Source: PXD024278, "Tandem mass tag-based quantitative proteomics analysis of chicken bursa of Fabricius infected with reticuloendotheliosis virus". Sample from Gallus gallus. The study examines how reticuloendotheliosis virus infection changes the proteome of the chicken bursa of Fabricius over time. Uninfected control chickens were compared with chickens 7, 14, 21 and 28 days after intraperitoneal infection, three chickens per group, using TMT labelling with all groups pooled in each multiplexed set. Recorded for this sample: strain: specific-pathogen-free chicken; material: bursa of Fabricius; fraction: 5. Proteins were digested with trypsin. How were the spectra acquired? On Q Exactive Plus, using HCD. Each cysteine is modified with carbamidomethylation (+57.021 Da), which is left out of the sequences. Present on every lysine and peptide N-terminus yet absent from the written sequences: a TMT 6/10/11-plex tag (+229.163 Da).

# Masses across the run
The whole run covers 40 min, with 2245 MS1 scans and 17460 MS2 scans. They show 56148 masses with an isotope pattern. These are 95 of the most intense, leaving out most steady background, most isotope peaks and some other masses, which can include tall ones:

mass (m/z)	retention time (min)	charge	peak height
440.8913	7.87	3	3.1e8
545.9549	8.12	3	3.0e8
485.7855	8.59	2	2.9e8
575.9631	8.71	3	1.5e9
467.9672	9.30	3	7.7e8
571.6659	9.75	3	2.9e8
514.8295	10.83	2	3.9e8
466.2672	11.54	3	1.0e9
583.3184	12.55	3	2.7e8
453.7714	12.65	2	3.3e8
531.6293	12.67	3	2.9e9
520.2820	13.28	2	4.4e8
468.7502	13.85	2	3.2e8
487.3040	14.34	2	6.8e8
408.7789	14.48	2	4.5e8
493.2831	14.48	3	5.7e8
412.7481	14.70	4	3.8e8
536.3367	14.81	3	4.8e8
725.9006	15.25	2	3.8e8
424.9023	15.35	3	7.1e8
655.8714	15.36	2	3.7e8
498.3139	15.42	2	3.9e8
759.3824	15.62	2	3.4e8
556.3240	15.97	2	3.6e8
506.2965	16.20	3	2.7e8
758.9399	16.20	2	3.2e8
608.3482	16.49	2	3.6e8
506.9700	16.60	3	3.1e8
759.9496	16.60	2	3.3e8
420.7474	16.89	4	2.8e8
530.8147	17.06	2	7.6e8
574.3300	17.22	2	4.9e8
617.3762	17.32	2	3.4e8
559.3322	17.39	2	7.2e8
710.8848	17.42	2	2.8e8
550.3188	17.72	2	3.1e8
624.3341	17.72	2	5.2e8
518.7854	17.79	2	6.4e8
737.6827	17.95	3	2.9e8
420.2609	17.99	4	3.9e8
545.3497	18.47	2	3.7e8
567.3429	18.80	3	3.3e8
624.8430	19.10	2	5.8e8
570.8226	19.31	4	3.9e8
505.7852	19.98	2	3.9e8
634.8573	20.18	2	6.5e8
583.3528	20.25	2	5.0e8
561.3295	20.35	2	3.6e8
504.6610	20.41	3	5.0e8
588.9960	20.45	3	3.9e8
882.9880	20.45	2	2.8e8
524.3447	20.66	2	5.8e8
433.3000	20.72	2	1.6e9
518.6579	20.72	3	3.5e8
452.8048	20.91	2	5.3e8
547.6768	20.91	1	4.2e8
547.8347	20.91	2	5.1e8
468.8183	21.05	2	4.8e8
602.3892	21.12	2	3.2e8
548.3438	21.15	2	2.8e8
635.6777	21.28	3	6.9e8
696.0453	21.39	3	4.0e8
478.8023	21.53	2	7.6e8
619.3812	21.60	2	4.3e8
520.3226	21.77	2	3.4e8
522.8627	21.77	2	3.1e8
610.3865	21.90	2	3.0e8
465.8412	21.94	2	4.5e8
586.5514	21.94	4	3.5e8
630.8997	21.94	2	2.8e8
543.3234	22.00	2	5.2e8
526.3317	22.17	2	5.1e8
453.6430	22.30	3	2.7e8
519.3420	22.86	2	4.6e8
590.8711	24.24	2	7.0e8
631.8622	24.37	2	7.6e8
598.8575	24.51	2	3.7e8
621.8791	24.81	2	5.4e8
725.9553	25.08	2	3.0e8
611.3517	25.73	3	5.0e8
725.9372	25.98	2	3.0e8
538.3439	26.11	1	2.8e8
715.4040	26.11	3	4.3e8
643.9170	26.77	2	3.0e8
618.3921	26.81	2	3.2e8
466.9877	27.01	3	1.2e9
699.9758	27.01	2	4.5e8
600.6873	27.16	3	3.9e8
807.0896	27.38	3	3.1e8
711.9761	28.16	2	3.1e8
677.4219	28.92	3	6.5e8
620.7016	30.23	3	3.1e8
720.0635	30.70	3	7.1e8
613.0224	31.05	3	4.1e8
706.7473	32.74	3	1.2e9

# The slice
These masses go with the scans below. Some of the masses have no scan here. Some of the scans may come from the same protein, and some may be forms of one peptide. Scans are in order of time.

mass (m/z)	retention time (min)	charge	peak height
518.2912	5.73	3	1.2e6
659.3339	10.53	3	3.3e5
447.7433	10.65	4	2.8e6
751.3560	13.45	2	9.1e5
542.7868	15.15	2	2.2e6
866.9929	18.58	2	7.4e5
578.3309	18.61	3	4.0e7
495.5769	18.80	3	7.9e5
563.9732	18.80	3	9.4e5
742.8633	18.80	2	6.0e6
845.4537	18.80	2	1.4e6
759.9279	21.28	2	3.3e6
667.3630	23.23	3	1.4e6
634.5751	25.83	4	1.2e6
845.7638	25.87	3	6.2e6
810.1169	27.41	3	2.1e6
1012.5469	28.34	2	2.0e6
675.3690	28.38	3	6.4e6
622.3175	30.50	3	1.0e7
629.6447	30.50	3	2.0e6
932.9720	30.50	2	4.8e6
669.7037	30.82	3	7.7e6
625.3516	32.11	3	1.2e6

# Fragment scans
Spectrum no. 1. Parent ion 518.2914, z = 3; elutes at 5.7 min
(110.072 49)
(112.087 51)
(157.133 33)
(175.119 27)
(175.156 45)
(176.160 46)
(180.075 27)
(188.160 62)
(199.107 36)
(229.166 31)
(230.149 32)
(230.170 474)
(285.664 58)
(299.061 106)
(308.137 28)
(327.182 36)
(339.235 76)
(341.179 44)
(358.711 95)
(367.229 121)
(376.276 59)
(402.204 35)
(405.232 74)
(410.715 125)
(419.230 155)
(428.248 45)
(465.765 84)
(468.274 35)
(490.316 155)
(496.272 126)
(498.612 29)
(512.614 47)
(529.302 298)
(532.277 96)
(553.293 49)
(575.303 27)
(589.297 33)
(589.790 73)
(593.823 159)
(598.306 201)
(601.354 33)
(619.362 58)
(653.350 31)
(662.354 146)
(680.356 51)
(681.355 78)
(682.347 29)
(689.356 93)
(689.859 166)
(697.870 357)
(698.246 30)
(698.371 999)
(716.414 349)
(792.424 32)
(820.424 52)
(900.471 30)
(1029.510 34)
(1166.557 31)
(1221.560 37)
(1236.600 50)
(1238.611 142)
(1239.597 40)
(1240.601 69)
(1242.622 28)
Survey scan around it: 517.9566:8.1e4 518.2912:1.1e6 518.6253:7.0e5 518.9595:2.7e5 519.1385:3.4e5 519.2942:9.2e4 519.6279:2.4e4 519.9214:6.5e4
Call: HEGQRPENK
Confidence in the match: 99%
From: Tyrosine-protein phosphatase non-receptor type (PTPN6, A0A3Q2UCN1)
Matched peaks:
110.072: imm. H
112.087: imm. R-NH3
230.170: tag ion
339.235: a1
341.179: b4(2+)
358.711: y4(2+)
367.229: b1
376.276: y1
410.715: b5-NH3(2+)
419.230: b5(2+)
428.248: y5-NH3(2+)
468.274: a2
490.316: y2
496.272: b2
512.614: p-NH3(3+)
529.302: y7(2+)
532.277: b7(2+)
553.293: b3
589.297: b8(2+)
593.823: y8(2+)
601.354: y3-H2O
619.362: y3
681.355: b4
716.414: y4
820.424: b5-NH3

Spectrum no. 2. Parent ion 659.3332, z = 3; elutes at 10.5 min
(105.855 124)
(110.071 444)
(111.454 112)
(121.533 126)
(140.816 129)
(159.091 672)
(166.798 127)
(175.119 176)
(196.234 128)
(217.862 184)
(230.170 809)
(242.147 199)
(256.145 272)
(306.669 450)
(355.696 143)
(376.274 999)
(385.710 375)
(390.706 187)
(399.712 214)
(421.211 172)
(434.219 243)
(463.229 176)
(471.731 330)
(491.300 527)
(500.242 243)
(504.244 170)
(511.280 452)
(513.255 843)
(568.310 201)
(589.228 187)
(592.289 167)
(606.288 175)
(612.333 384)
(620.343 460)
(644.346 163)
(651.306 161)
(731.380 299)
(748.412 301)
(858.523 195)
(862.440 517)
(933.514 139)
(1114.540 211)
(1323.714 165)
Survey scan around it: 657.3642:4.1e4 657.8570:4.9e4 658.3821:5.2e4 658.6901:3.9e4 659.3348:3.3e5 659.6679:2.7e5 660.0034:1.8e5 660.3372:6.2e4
Call: SGHTWSGTANQEDK
Confidence in the match: 99%
From: Trinucleotide repeat-containing gene 6C protein (TNRC6C, A0A8V1APY9)
Matched peaks:
110.071: imm. H
159.091: imm. W
230.170: tag ion
256.145: b3(2+)
306.669: b4(2+)
376.274: y1
390.706: b5-H2O(2+)
399.712: b5(2+)
434.219: b6-H2O(2+)
471.731: b7(2+)
491.300: y2
511.280: b3
513.255: b8-H2O(2+)
606.288: b10-NH3(2+)
612.333: b4
620.343: y3
731.380: y4-NH3
748.412: y4
862.440: y5
1114.540: b9

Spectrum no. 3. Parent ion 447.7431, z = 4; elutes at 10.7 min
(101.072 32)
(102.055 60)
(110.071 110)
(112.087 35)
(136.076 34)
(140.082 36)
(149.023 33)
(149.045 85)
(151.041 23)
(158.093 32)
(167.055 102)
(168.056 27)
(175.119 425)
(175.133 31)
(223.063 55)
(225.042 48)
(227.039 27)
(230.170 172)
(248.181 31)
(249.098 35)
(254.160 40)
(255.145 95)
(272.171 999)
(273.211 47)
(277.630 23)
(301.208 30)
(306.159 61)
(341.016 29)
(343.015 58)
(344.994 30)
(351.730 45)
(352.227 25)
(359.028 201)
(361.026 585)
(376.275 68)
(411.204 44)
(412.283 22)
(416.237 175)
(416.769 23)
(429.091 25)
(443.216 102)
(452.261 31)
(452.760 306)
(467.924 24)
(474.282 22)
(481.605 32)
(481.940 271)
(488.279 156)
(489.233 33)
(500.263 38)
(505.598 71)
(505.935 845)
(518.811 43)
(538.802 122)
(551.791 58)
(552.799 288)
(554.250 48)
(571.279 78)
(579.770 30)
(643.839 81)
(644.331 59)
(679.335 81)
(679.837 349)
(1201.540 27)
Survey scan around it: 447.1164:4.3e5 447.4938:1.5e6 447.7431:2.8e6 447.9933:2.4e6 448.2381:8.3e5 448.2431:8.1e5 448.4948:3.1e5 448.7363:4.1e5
Call: KDSDAEIQHMR
Confidence in the match: 99%
From: Biorientation of chromosomes in cell division 1 like 1 (BOD1L1, A0A8V0Y0I4)
Matched peaks:
101.072: imm. Q
102.055: imm. E
110.071: imm. H
112.087: imm. R-NH3
158.093: y1-NH3
175.119: y1
230.170: tag ion
277.630: y4-NH3(2+)
306.159: y2
351.730: b2(2+)
443.216: y3
452.760: b4(2+)
488.279: b5(2+)
552.799: b6(2+)
554.250: y4-NH3
571.279: y4
1201.540: y10

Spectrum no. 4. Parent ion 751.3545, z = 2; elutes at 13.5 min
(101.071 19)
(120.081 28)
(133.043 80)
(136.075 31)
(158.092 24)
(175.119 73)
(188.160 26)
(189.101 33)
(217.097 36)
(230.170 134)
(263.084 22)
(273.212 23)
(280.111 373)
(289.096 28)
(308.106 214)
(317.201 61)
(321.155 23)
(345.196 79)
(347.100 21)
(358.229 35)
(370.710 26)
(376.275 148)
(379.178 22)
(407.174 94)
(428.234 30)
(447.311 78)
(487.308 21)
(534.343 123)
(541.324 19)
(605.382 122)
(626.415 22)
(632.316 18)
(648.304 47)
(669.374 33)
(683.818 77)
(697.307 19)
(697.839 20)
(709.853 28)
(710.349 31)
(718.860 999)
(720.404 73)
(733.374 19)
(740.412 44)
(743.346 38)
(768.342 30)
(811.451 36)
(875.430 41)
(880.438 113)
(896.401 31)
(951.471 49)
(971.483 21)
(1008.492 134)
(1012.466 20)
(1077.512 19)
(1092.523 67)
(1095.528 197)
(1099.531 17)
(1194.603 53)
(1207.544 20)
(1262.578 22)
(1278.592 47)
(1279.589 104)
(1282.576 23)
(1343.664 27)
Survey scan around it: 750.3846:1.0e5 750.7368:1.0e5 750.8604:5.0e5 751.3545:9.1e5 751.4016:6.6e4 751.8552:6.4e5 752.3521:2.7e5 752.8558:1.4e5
Call: DM[Oxidation]LQAACQYR as its M+1 isotope
Confidence in the match: 55%
From: Nuclear pore complex protein Nup133 (NUP133, A0A8V0Y4X5), if the peptide is right
Matched peaks:
101.071: imm. Q
133.043: imm. C(cam)
136.075: imm. Y
158.092: y1-NH3
175.119: y1
230.170: tag ion
317.201: a1
321.155: y2-NH3
345.196: b1
428.234: b2-CH4SO
669.374: b4-CH4SO
697.307: y5
718.860: p-CH4SO(2+)
733.374: b4
740.412: b5-CH4SO
768.342: y6
811.451: b6-CH4SO
896.401: y7
971.483: b7-CH4SO
1092.523: y9-CH4SO
1099.531: b8-CH4SO

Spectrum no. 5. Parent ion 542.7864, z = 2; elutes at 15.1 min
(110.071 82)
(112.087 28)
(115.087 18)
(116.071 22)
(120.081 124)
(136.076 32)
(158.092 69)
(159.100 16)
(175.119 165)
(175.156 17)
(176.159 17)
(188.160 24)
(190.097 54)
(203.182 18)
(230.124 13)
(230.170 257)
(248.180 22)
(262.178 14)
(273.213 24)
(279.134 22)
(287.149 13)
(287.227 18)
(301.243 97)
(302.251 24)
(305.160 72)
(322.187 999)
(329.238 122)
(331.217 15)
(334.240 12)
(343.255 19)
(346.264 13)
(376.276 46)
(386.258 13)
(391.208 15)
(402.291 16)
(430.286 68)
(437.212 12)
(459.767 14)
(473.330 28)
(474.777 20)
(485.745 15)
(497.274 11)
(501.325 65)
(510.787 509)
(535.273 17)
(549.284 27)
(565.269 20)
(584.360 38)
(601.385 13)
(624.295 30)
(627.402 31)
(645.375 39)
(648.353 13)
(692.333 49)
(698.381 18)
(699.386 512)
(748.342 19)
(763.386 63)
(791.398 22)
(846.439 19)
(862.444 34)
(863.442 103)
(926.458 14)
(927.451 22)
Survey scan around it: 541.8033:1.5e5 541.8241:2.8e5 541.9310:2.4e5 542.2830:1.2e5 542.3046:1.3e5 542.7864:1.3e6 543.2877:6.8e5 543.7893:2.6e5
Call: VTAM[Oxidation]DFR
Confidence in the match: 99%
From: Solute carrier family 25 member 13 (SLC25A13, A0A8V0XH10)
Matched peaks:
112.087: imm. R-NH3
120.081: imm. F
158.092: y1-NH3
175.119: y1
230.170: tag ion
301.243: a1
305.160: y2-NH3
322.187: y2
329.238: b1
402.291: a2
430.286: b2
437.212: y3
473.330: a3
501.325: b3
510.787: p-CH4SO(2+)
584.360: b4-CH4SO
648.353: b4
692.333: y6-CH4SO
699.386: b5-CH4SO
763.386: b5

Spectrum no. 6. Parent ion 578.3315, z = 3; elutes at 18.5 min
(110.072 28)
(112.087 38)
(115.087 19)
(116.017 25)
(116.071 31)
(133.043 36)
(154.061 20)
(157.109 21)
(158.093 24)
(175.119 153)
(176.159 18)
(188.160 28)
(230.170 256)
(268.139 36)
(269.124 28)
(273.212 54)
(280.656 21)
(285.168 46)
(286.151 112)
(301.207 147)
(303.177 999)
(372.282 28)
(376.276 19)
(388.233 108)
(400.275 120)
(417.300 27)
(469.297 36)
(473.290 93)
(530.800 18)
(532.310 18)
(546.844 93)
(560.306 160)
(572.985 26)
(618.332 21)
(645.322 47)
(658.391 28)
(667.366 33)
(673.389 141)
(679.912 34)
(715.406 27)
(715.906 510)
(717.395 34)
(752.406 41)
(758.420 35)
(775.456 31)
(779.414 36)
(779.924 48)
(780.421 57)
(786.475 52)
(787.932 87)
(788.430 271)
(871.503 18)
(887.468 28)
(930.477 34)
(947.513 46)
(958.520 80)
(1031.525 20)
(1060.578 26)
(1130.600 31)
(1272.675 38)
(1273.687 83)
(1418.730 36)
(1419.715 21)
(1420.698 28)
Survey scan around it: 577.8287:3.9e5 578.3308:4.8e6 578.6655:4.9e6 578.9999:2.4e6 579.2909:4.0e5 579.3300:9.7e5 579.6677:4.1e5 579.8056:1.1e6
Call: AVCLIGDKDQR
Confidence in the match: 99%
From: SNF2 related chromatin remodeling ATPase 5 (SMARCA5, A0A8V0Y5Z2)
Matched peaks:
112.087: imm. R-NH3
133.043: imm. C(cam)
157.109: y1-H2O
158.093: y1-NH3
175.119: y1
230.170: tag ion
273.212: a1
285.168: y2-H2O
286.151: y2-NH3
301.207: b1
303.177: y2
372.282: a2
388.233: y4(2+)
400.275: b2
473.290: internal DK
530.800: y7(2+)
532.310: a3
560.306: b3
658.391: b8(2+)
673.389: b4
715.906: b9(2+)
775.456: y4
786.475: b5
930.477: y6-NH3
947.513: y6
958.520: b7

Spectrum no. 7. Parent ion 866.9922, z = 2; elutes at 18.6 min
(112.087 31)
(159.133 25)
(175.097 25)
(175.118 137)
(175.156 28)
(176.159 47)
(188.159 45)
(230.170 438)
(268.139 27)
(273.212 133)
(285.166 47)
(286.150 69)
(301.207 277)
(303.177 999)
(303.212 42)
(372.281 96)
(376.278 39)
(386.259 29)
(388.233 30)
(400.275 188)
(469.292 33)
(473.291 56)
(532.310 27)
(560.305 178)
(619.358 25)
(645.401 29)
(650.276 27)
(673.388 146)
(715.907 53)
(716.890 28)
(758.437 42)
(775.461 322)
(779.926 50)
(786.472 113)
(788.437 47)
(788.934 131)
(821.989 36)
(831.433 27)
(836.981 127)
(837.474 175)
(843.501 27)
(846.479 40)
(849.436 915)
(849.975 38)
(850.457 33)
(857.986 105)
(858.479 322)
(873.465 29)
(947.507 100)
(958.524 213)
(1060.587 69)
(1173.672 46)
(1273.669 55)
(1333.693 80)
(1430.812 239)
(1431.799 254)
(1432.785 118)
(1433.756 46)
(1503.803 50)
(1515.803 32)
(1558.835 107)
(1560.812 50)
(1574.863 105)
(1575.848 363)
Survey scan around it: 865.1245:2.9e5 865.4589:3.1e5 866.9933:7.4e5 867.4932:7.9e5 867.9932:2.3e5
The same neutral mass as scan 6, at another charge and at about the same time. Recurring here: that scan's b4, b5, b7, b9(2+), y1, y2, y4 and y6.
Call: AVCLIGDKDQR
Confidence in the match: 99%
From: SNF2 related chromatin remodeling ATPase 5 (SMARCA5, A0A8V0Y5Z2)
Matched peaks:
112.087: imm. R-NH3
175.118: y1
230.170: tag ion
273.212: a1
285.166: y2-H2O
286.150: y2-NH3
301.207: b1
303.177: y2
372.281: a2
400.275: b2
473.291: internal DK
532.310: a3
560.305: b3
673.388: b4
715.907: b9(2+)
716.890: y10(2+)
758.437: y4-NH3
775.461: y4
779.926: b10(2+)
786.472: b5
843.501: b6
857.986: p-H2O(2+)
858.479: p-NH3(2+)
873.465: y5-NH3
947.507: y6
958.524: b7
1060.587: y7
1173.672: y8
1333.693: y9
1430.812: b9
1432.785: y10

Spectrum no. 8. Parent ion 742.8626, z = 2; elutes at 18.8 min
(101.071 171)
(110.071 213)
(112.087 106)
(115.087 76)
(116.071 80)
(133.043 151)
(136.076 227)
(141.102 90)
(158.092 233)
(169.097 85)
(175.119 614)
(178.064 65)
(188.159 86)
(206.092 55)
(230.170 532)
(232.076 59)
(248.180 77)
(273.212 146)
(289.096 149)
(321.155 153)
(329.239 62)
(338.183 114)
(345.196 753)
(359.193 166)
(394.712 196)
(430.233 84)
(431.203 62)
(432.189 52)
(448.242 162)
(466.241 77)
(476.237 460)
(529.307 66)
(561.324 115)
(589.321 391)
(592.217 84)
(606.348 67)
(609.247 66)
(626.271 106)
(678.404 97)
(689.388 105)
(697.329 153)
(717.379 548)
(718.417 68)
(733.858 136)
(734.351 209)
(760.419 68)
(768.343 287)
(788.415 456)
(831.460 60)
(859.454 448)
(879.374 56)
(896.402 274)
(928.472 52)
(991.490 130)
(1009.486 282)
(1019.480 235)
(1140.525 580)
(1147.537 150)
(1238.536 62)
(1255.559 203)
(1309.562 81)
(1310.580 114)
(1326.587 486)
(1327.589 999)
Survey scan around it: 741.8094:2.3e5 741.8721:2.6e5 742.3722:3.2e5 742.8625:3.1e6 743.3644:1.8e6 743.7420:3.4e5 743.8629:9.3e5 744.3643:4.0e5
Call: DMLQAACQYR
Confidence in the match: 99%
From: Nuclear pore complex protein Nup133 (NUP133, A0A8V0Y4X5)
Matched peaks:
101.071: imm. Q
112.087: imm. R-NH3
133.043: imm. C(cam)
136.076: imm. Y
158.092: y1-NH3
175.119: y1
230.170: tag ion
232.076: internal AC
289.096: internal CQ
321.155: y2-NH3
338.183: y2
345.196: b1
448.242: a2
466.241: y3
476.237: b2
561.324: a3
589.321: b3
609.247: y4-NH3
626.271: y4
689.388: a4
717.379: b4
733.858: p-H2O(2+)
734.351: p-NH3(2+)
760.419: a5
768.343: y6
788.415: b5
831.460: a6
859.454: b6
879.374: y7-NH3
896.402: y7
991.490: a7
1009.486: y8
1019.480: b7
1140.525: y9
1147.537: b8

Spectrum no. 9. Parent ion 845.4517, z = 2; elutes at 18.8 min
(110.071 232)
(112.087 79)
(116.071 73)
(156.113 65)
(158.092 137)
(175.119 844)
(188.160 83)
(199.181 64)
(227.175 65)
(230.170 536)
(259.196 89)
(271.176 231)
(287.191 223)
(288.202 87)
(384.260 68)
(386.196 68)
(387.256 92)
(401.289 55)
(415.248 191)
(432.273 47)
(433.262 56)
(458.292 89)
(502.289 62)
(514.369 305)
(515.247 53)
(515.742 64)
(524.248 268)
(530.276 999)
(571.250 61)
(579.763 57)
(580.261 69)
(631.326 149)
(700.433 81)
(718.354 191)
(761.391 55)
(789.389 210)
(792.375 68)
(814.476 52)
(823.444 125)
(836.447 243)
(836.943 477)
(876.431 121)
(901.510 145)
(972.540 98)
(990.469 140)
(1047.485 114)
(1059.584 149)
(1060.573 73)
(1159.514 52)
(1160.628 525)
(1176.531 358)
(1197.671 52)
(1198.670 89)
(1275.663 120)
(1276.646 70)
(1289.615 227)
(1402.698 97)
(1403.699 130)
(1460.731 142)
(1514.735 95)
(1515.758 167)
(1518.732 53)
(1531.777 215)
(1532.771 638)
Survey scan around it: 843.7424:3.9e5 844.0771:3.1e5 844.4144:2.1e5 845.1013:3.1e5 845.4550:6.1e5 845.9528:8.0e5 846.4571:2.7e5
Call: GQDTSASNGELLLR
Confidence in the match: 99%
From: Mannose-6-phosphate isomerase (MPI, A0A1D5Q008)
Matched peaks:
112.087: imm. R-NH3
158.092: y1-NH3
175.119: y1
199.181: internal LL-CO
227.175: internal LL
230.170: tag ion
259.196: a1
271.176: y2-NH3
287.191: b1
288.202: y2
384.260: y3-NH3
387.256: a2
401.289: y3
415.248: b2
502.289: a3
514.369: y4
530.276: b3
631.326: b4
700.433: y6
718.354: b5
789.389: b6
814.476: y7
836.447: p-H2O(2+)
836.943: p-NH3(2+)
876.431: b7
901.510: y8
972.540: y9
990.469: b8
1047.485: b9
1059.584: y10
1159.514: b10-NH3
1160.628: y11
1176.531: b10
1275.663: y12
1289.615: b11
1402.698: b12
1403.699: y13

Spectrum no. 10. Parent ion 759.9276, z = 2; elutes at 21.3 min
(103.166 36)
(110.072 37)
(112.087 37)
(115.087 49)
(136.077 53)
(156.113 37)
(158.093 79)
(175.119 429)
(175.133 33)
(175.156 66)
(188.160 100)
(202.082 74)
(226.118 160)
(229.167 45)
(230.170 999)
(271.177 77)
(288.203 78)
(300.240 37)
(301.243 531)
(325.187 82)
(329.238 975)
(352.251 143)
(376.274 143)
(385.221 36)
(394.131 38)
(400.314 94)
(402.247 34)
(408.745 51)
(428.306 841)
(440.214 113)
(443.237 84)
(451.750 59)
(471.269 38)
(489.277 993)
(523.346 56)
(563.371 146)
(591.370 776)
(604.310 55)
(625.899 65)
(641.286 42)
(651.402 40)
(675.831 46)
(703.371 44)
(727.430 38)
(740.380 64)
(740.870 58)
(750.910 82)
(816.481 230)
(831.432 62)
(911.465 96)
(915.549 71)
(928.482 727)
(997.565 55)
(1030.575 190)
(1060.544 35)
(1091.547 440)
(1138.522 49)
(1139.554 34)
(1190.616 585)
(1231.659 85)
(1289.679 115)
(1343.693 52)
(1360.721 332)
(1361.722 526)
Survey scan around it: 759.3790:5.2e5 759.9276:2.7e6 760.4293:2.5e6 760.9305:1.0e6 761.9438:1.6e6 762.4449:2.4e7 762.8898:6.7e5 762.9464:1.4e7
Call: VVYPQVDSNLR
Confidence in the match: 99%
From: Nuclear pore complex protein Nup133 (NUP133, A0A8V0Y4X5)
Matched peaks:
112.087: imm. R-NH3
136.077: imm. Y
158.093: y1-NH3
175.119: y1
202.082: internal SN
226.118: internal PQ
230.170: tag ion
271.177: y2-NH3
288.203: y2
301.243: a1
325.187: internal PQV
329.238: b1
385.221: y3-NH3
400.314: a2
402.247: y3
428.306: b2
440.214: internal PQVD
471.269: y4-H2O
489.277: y4
563.371: a3
591.370: b3
604.310: y5
641.286: internal PQVDSN
703.371: y6
816.481: b5
831.432: y7
911.465: y8-NH3
915.549: b6
928.482: y8
1030.575: b7
1091.547: y9
1190.616: y10
1231.659: b9

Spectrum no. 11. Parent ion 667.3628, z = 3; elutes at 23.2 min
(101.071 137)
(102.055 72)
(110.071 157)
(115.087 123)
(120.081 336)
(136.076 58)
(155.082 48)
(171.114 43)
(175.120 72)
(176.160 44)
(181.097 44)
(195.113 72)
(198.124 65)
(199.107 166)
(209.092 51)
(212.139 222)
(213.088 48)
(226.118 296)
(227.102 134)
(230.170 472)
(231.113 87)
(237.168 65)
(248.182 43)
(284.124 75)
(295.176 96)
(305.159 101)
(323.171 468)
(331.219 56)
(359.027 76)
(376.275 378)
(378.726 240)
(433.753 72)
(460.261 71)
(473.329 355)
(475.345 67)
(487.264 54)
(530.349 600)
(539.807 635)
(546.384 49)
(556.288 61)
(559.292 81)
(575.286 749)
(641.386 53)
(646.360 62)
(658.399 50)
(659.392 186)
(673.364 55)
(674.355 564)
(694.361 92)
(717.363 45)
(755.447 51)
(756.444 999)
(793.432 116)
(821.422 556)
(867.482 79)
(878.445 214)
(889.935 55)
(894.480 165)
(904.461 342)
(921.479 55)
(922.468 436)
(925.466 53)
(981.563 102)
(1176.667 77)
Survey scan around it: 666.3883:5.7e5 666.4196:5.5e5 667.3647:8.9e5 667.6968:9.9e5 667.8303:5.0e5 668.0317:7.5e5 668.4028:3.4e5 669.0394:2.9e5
Call: TEDVFTPPQPEGPK
Confidence in the match: 99%
From: Biorientation of chromosomes in cell division 1 like 1 (BOD1L1, A0A8V0Y0I4)
Matched peaks:
101.071: imm. Q
102.055: imm. E
120.081: imm. F
155.082: internal GP
171.114: internal TP-CO
181.097: internal TP-H2O
195.113: internal PP
198.124: internal PQ-CO
199.107: internal TP
209.092: internal PE-H2O
226.118: internal PQ
227.102: internal PE
230.170: tag ion
237.168: y2(2+)
284.124: internal PEG
323.171: internal PPQ
331.219: b1
376.275: y1
378.726: y5(2+)
433.753: y6-H2O(2+)
460.261: b2
473.329: y2
530.349: y3
539.807: y8(2+)
575.286: b3
641.386: y4-H2O
646.360: a4
659.392: y4
674.355: b4
756.444: y5
793.432: a5
821.422: b5
867.482: y6-NH3
894.480: a6
904.461: b6-H2O
922.468: b6
981.563: y7

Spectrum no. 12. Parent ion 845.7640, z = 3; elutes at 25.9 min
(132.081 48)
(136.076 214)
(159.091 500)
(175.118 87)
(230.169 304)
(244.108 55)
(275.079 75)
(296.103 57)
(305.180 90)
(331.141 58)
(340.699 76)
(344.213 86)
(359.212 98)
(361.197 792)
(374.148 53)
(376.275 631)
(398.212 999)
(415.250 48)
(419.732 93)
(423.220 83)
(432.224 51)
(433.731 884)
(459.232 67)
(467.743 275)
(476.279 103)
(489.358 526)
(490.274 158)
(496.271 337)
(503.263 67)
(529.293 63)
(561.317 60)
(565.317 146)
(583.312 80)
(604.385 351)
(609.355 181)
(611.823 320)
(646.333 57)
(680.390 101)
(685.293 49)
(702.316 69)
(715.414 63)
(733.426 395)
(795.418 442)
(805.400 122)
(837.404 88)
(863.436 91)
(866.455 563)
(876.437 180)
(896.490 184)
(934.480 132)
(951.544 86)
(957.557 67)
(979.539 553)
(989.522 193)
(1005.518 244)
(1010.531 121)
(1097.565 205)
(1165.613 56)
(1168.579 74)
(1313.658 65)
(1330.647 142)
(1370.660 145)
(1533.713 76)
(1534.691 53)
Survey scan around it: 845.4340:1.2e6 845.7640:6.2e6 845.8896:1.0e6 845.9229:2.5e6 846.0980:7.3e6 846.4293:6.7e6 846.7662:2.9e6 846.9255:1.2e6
Call: EHIADAIWGSESNYEDIK
Confidence in the match: 99%
From: Nuclear pore complex protein Nup133 (NUP133, A0A8V0Y4X5)
Matched peaks:
136.076: imm. Y
159.091: imm. W
230.169: tag ion
244.108: internal WG
305.180: b3(2+)
331.141: internal WGS
340.699: b4(2+)
359.212: b1
376.275: y1
398.212: b5(2+)
433.731: b6(2+)
489.358: y2
490.274: b7(2+)
496.271: b2
583.312: b8(2+)
604.385: y3
609.355: b3
611.823: b9(2+)
646.333: b10-H2O(2+)
680.390: b4
715.414: y4-H2O
733.426: y4
795.418: b5
866.455: b6
896.490: y5
951.544: a7
979.539: b7
1010.531: y6
1097.565: y7
1165.613: b8
1370.660: y10

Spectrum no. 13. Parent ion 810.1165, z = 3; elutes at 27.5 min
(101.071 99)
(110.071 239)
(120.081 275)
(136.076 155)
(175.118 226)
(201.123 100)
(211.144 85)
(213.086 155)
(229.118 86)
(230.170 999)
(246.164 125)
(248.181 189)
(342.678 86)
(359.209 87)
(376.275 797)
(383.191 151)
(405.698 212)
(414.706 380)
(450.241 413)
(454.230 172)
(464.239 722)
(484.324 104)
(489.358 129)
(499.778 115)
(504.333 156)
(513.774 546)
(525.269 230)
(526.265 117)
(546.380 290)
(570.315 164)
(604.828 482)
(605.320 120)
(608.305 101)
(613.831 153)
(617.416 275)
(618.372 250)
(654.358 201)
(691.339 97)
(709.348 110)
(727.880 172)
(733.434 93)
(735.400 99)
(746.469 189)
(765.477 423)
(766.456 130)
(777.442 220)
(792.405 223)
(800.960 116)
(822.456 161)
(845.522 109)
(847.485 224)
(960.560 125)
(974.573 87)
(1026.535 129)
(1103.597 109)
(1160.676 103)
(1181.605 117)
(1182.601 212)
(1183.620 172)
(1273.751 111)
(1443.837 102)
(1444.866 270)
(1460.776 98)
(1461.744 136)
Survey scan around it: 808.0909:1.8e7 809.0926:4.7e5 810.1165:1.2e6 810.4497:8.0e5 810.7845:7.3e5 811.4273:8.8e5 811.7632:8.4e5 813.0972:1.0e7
Call: ESTHSGVVLSVEEVEAGLK
Confidence in the match: 99%
From: Eukaryotic translation initiation factor 4E nuclear import factor 1 (EIF4ENIF1, A0A8V0ZTU2)
Matched peaks:
110.071: imm. H
201.123: internal LS
229.118: internal VE
230.170: tag ion
342.678: b4(2+)
359.209: b1
376.275: y1
405.698: b6-H2O(2+)
414.706: b6(2+)
464.239: b7(2+)
489.358: y2
513.774: b8(2+)
546.380: y3
570.315: b9(2+)
604.828: b10-H2O(2+)
613.831: b10(2+)
617.416: y4
654.358: b11-H2O(2+)
727.880: b12(2+)
746.469: y5
792.405: b13(2+)
800.960: y13(2+)
845.522: y6
974.573: y7
1026.535: b8
1103.597: y8

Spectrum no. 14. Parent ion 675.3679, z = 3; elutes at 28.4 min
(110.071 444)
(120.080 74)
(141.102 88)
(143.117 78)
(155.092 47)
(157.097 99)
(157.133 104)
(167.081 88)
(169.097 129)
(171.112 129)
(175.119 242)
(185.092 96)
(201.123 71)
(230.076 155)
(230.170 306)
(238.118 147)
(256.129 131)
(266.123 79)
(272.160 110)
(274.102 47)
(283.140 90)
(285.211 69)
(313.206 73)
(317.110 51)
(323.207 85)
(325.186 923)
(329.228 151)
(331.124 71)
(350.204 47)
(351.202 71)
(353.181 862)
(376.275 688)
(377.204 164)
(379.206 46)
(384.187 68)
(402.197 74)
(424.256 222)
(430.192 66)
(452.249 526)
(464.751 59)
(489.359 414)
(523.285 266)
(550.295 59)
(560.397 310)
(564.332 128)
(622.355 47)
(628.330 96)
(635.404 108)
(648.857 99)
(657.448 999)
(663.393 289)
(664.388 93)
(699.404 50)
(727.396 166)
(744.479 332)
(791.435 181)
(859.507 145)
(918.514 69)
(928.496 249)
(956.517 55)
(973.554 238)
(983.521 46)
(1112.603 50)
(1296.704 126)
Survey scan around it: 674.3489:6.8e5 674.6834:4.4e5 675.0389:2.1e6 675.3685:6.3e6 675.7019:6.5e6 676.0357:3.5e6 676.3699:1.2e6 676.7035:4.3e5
Call: M[Oxidation]PPGVPSAIHQLFLDR as its M+1 isotope
Confidence in the match: 90%
From: Keratocan (PRELP, A0A8V1A1E8)
Matched peaks:
110.071: imm. H
120.080: imm. F
175.119: y1
230.170: tag ion
377.204: b1
464.751: y7(2+)
550.295: y4
564.332: b4-CH4SO
628.330: b4
648.857: y11(2+)
699.404: a5
727.396: b5
791.435: y6
918.514: b8-CH4SO
928.496: y7
1112.603: y9
1296.704: y11

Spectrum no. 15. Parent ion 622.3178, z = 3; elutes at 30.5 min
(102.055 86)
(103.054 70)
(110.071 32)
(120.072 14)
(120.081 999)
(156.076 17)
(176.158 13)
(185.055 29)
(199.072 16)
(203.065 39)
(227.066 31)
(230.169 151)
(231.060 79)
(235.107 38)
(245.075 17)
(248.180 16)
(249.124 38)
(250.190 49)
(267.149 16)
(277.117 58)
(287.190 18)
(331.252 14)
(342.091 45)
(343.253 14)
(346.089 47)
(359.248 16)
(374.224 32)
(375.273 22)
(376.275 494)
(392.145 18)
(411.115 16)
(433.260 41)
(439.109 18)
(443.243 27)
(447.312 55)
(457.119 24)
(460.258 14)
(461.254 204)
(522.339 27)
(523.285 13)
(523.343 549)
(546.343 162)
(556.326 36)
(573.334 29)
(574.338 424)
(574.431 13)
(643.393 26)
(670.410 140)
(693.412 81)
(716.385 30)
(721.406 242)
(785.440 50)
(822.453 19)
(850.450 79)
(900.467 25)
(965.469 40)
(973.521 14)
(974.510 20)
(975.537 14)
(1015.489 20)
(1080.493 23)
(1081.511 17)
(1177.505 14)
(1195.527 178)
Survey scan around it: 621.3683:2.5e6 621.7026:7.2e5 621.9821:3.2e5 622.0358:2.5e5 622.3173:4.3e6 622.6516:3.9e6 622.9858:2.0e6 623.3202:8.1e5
Call: GSSLFEDDDFFK
Confidence in the match: 99%
From: peptidylprolyl isomerase (FKBP15, A0A8V1AII9)
Matched peaks:
102.055: imm. E
120.081: imm. F
203.065: internal DD-CO
227.066: internal ED-H2O
230.169: tag ion
231.060: internal DD
245.075: internal ED
249.124: internal FE-CO
277.117: internal FE
287.190: b1
346.089: internal DDD
359.248: y1-NH3
374.224: b2
376.275: y1
392.145: internal FED
433.260: a3
443.243: b3-H2O
461.254: b3
523.343: y2
546.343: a4
556.326: b4-H2O
574.338: b4
670.410: y3
693.412: a5
721.406: b5
785.440: y4
822.453: a6
850.450: b6
900.467: y5
965.469: b7
1015.489: y6
1080.493: b8
1195.527: b9

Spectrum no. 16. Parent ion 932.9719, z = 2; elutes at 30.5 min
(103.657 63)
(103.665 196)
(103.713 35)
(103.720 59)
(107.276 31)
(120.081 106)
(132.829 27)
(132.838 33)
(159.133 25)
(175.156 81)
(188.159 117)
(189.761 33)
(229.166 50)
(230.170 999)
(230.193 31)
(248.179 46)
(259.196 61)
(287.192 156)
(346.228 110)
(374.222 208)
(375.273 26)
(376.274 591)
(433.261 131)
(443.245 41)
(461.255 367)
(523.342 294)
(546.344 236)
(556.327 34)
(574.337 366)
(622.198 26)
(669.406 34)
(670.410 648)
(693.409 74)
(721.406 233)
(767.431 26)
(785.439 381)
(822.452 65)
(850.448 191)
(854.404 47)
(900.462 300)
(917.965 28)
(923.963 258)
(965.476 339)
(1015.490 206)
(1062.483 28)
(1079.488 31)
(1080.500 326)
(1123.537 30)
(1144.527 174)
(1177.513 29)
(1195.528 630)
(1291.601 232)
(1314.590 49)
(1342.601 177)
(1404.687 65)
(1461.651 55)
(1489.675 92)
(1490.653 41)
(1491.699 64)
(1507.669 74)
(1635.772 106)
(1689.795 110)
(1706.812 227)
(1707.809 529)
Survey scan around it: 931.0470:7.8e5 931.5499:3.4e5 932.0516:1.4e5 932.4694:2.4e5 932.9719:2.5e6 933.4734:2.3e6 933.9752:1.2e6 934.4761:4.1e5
Same neutral mass as scan 15, at another charge and at about the same time. The peaks in common include that scan's b8, b9, y1, y2, y3, y4, y5 and y6.
Call: GSSLFEDDDFFK
Confidence in the match: 99%
From: peptidylprolyl isomerase (FKBP15, A0A8V1AII9)
Matched peaks:
120.081: imm. F
230.170: tag ion
259.196: a1
287.192: b1
346.228: a2
374.222: b2
376.274: y1
433.261: a3
443.245: b3-H2O
461.255: b3
523.342: y2
546.344: a4
556.327: b4-H2O
574.337: b4
670.410: y3
693.409: a5
721.406: b5
767.431: y4-H2O
785.439: y4
822.452: a6
850.448: b6
900.462: y5
923.963: p-H2O(2+)
965.476: b7
1015.490: y6
1062.483: b8-H2O
1080.500: b8
1144.527: y7
1177.513: b9-H2O
1195.528: b9
1291.601: y8
1342.601: b10
1404.687: y9
1489.675: b11

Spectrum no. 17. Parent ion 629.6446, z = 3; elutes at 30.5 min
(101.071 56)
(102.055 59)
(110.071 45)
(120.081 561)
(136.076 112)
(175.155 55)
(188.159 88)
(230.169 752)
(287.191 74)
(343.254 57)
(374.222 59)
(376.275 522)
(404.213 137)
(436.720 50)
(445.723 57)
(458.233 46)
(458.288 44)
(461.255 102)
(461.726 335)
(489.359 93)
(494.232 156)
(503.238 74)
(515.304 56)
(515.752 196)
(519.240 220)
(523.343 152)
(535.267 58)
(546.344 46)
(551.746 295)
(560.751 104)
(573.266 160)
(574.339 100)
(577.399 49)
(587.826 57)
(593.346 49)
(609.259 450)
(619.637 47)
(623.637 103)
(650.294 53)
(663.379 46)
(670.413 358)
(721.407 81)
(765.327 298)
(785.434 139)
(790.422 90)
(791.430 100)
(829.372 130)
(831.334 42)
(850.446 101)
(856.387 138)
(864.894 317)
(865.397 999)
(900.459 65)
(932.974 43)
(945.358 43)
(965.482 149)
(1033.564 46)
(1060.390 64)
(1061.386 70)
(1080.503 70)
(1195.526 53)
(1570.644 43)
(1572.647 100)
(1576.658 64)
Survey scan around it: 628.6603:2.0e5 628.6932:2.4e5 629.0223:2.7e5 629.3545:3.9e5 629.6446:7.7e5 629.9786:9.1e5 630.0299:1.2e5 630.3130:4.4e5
Against scan 15, this peptide measures about 21.98 Da heavier. Recurring here: that scan's b4, b5, b6, b7, y1, y2, y3 and y4.
Call: GSSLFEDDDFFK plus a sodium ion in place of a proton (+21.982 Da), site not determined
Confidence in the match: 90%
From: peptidylprolyl isomerase (FKBP15, A0A8V1AII9)
Matched peaks:
102.055: imm. E
120.081: imm. F
230.169: tag ion
287.191: b1
374.222: b2
376.275: y1
461.255: b3
461.726: y5(2+)
519.240: y6(2+)
523.343: y2
546.344: a4
574.339: b4
623.637: p-H2O(3+)
670.413: y3
721.407: b5
785.434: y4
850.446: b6
965.482: b7

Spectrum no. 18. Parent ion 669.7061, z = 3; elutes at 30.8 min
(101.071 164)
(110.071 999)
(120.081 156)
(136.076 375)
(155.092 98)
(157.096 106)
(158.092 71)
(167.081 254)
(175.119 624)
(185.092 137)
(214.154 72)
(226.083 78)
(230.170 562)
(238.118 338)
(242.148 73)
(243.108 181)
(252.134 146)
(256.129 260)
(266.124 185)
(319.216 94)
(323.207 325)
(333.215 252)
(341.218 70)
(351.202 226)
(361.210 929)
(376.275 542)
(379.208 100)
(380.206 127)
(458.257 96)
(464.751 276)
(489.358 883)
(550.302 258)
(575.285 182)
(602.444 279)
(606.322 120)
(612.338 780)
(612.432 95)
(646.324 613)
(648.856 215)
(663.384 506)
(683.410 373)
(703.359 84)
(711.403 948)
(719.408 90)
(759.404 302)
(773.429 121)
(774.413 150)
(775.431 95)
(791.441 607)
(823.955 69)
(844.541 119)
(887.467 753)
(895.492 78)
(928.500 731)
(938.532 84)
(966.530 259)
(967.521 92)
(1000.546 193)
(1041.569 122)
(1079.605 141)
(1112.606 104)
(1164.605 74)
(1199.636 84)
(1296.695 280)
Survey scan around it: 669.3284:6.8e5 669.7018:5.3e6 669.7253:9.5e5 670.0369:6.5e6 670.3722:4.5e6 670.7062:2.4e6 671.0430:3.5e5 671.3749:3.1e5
Call: MPPGVPSAIHQLFLDR
Confidence in the match: 99%
From: Keratocan (PRELP, A0A8V1A1E8)
Matched peaks:
101.071: imm. Q
110.071: imm. H
120.081: imm. F
157.096: internal GV
158.092: y1-NH3
167.081: internal PS-H2O
175.119: y1
185.092: internal PS
214.154: internal QL-CO
230.170: tag ion
238.118: internal PSA-H2O
242.148: internal QL
252.134: internal PPG
256.129: internal PSA
266.124: internal HQ
333.215: a1
351.202: internal PPGV
361.210: b1
379.208: internal IHQ
458.257: b2
464.751: y7(2+)
550.302: y4
612.338: b4
648.856: y11(2+)
663.384: y5
683.410: a5
711.403: b5
773.429: y6-H2O
774.413: y6-NH3
775.431: y14(2+)
791.441: y6
823.955: y15(2+)
895.492: b7
928.500: y7
938.532: a8
966.530: b8
1041.569: y8
1079.605: b9
1112.606: y9
1199.636: y10
1296.695: y11

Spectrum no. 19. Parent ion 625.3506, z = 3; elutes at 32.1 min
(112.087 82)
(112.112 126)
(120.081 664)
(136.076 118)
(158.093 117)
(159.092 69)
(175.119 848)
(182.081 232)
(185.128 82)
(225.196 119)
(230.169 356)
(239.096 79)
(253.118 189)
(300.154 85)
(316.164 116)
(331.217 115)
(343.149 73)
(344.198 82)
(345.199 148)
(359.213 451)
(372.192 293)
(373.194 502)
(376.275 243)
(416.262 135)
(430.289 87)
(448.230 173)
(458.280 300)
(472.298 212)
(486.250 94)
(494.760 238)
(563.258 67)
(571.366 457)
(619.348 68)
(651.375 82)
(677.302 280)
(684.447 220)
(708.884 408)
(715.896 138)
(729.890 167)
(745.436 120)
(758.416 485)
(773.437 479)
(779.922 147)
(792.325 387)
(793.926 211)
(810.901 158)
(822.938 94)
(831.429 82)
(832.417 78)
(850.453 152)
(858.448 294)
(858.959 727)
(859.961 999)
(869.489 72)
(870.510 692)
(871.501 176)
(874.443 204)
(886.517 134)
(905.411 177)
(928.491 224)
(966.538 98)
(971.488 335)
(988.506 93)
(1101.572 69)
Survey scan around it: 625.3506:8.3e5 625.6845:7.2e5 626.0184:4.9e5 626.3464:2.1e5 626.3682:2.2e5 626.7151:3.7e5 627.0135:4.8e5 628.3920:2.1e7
Call: EVPAFLPPNLEQLR, carrying a sodium ion in place of a proton (+21.982 Da) at an undetermined site
Confidence in the match: 40%
From: Keratocan (PRELP, A0A8V1A1E8), if the peptide is right
Matched peaks:
112.087: imm. R-NH3
120.081: imm. F
158.093: y1-NH3
175.119: y1
230.169: tag ion
316.164: internal PAF
331.217: a1
359.213: b1
416.262: y3
430.289: a2
458.280: b2
486.250: y8-NH3(2+)
494.760: y8(2+)
619.348: p-H2O(3+)
708.884: y12(2+)
758.416: y13(2+)
773.437: b5
874.443: y7-NH3
886.517: b6
971.488: y8-NH3
988.506: y8

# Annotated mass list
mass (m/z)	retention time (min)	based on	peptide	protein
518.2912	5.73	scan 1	HEGQRPENK	PTPN6
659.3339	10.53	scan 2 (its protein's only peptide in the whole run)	SGHTWSGTANQEDK	TNRC6C (rests on one peptide)
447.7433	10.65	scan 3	KDSDAEIQHMR	BOD1L1
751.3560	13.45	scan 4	DM[Oxidation]LQAACQYR as its M+1 isotope (uncertain)	NUP133, if the peptide is right
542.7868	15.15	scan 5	VTAM[Oxidation]DFR	SLC25A13
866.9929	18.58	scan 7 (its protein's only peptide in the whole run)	AVCLIGDKDQR	SMARCA5 (rests on one peptide)
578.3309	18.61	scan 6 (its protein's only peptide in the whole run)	AVCLIGDKDQR	SMARCA5 (rests on one peptide)
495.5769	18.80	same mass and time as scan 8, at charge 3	DMLQAACQYR	NUP133
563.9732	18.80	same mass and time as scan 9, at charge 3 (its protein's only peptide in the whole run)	GQDTSASNGELLLR	MPI (rests on one peptide)
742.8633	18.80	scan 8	DMLQAACQYR	NUP133
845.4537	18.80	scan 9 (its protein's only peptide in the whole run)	GQDTSASNGELLLR	MPI (rests on one peptide)
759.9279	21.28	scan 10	VVYPQVDSNLR	NUP133
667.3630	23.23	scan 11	TEDVFTPPQPEGPK	BOD1L1
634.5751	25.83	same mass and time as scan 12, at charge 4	EHIADAIWGSESNYEDIK	NUP133
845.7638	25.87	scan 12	EHIADAIWGSESNYEDIK	NUP133
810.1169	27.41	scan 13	ESTHSGVVLSVEEVEAGLK	EIF4ENIF1
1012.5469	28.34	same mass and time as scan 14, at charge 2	M[Oxidation]PPGVPSAIHQLFLDR as its M+1 isotope	PRELP
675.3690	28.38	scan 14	M[Oxidation]PPGVPSAIHQLFLDR as its M+1 isotope	PRELP
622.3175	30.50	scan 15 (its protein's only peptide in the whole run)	GSSLFEDDDFFK	FKBP15 (rests on one peptide)
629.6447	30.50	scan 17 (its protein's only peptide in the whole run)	GSSLFEDDDFFK with a sodium ion in place of a proton (+21.982 Da); the site is not settled	FKBP15 (rests on one peptide)
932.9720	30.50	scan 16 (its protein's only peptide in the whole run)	GSSLFEDDDFFK	FKBP15 (rests on one peptide)
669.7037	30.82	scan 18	MPPGVPSAIHQLFLDR	PRELP
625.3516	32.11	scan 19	EVPAFLPPNLEQLR, carrying a sodium ion in place of a proton (+21.982 Da) at an undetermined site (only a guess)	PRELP, if the peptide is right

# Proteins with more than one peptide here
- Scans 3 and 11: 2 peptides of Biorientation of chromosomes in cell division 1 like 1 (BOD1L1, A0A8V0Y0I4). These scans cover residues 689-699 and 2649-2662 of its 3025 residues.
- Scans 8, 10 and 12: 3 peptides of Nuclear pore complex protein Nup133 (NUP133, A0A8V0Y4X5). These scans cover residues 346-363, 762-771 and 813-823 of its 1181 residues. Scan 4 may belong here too.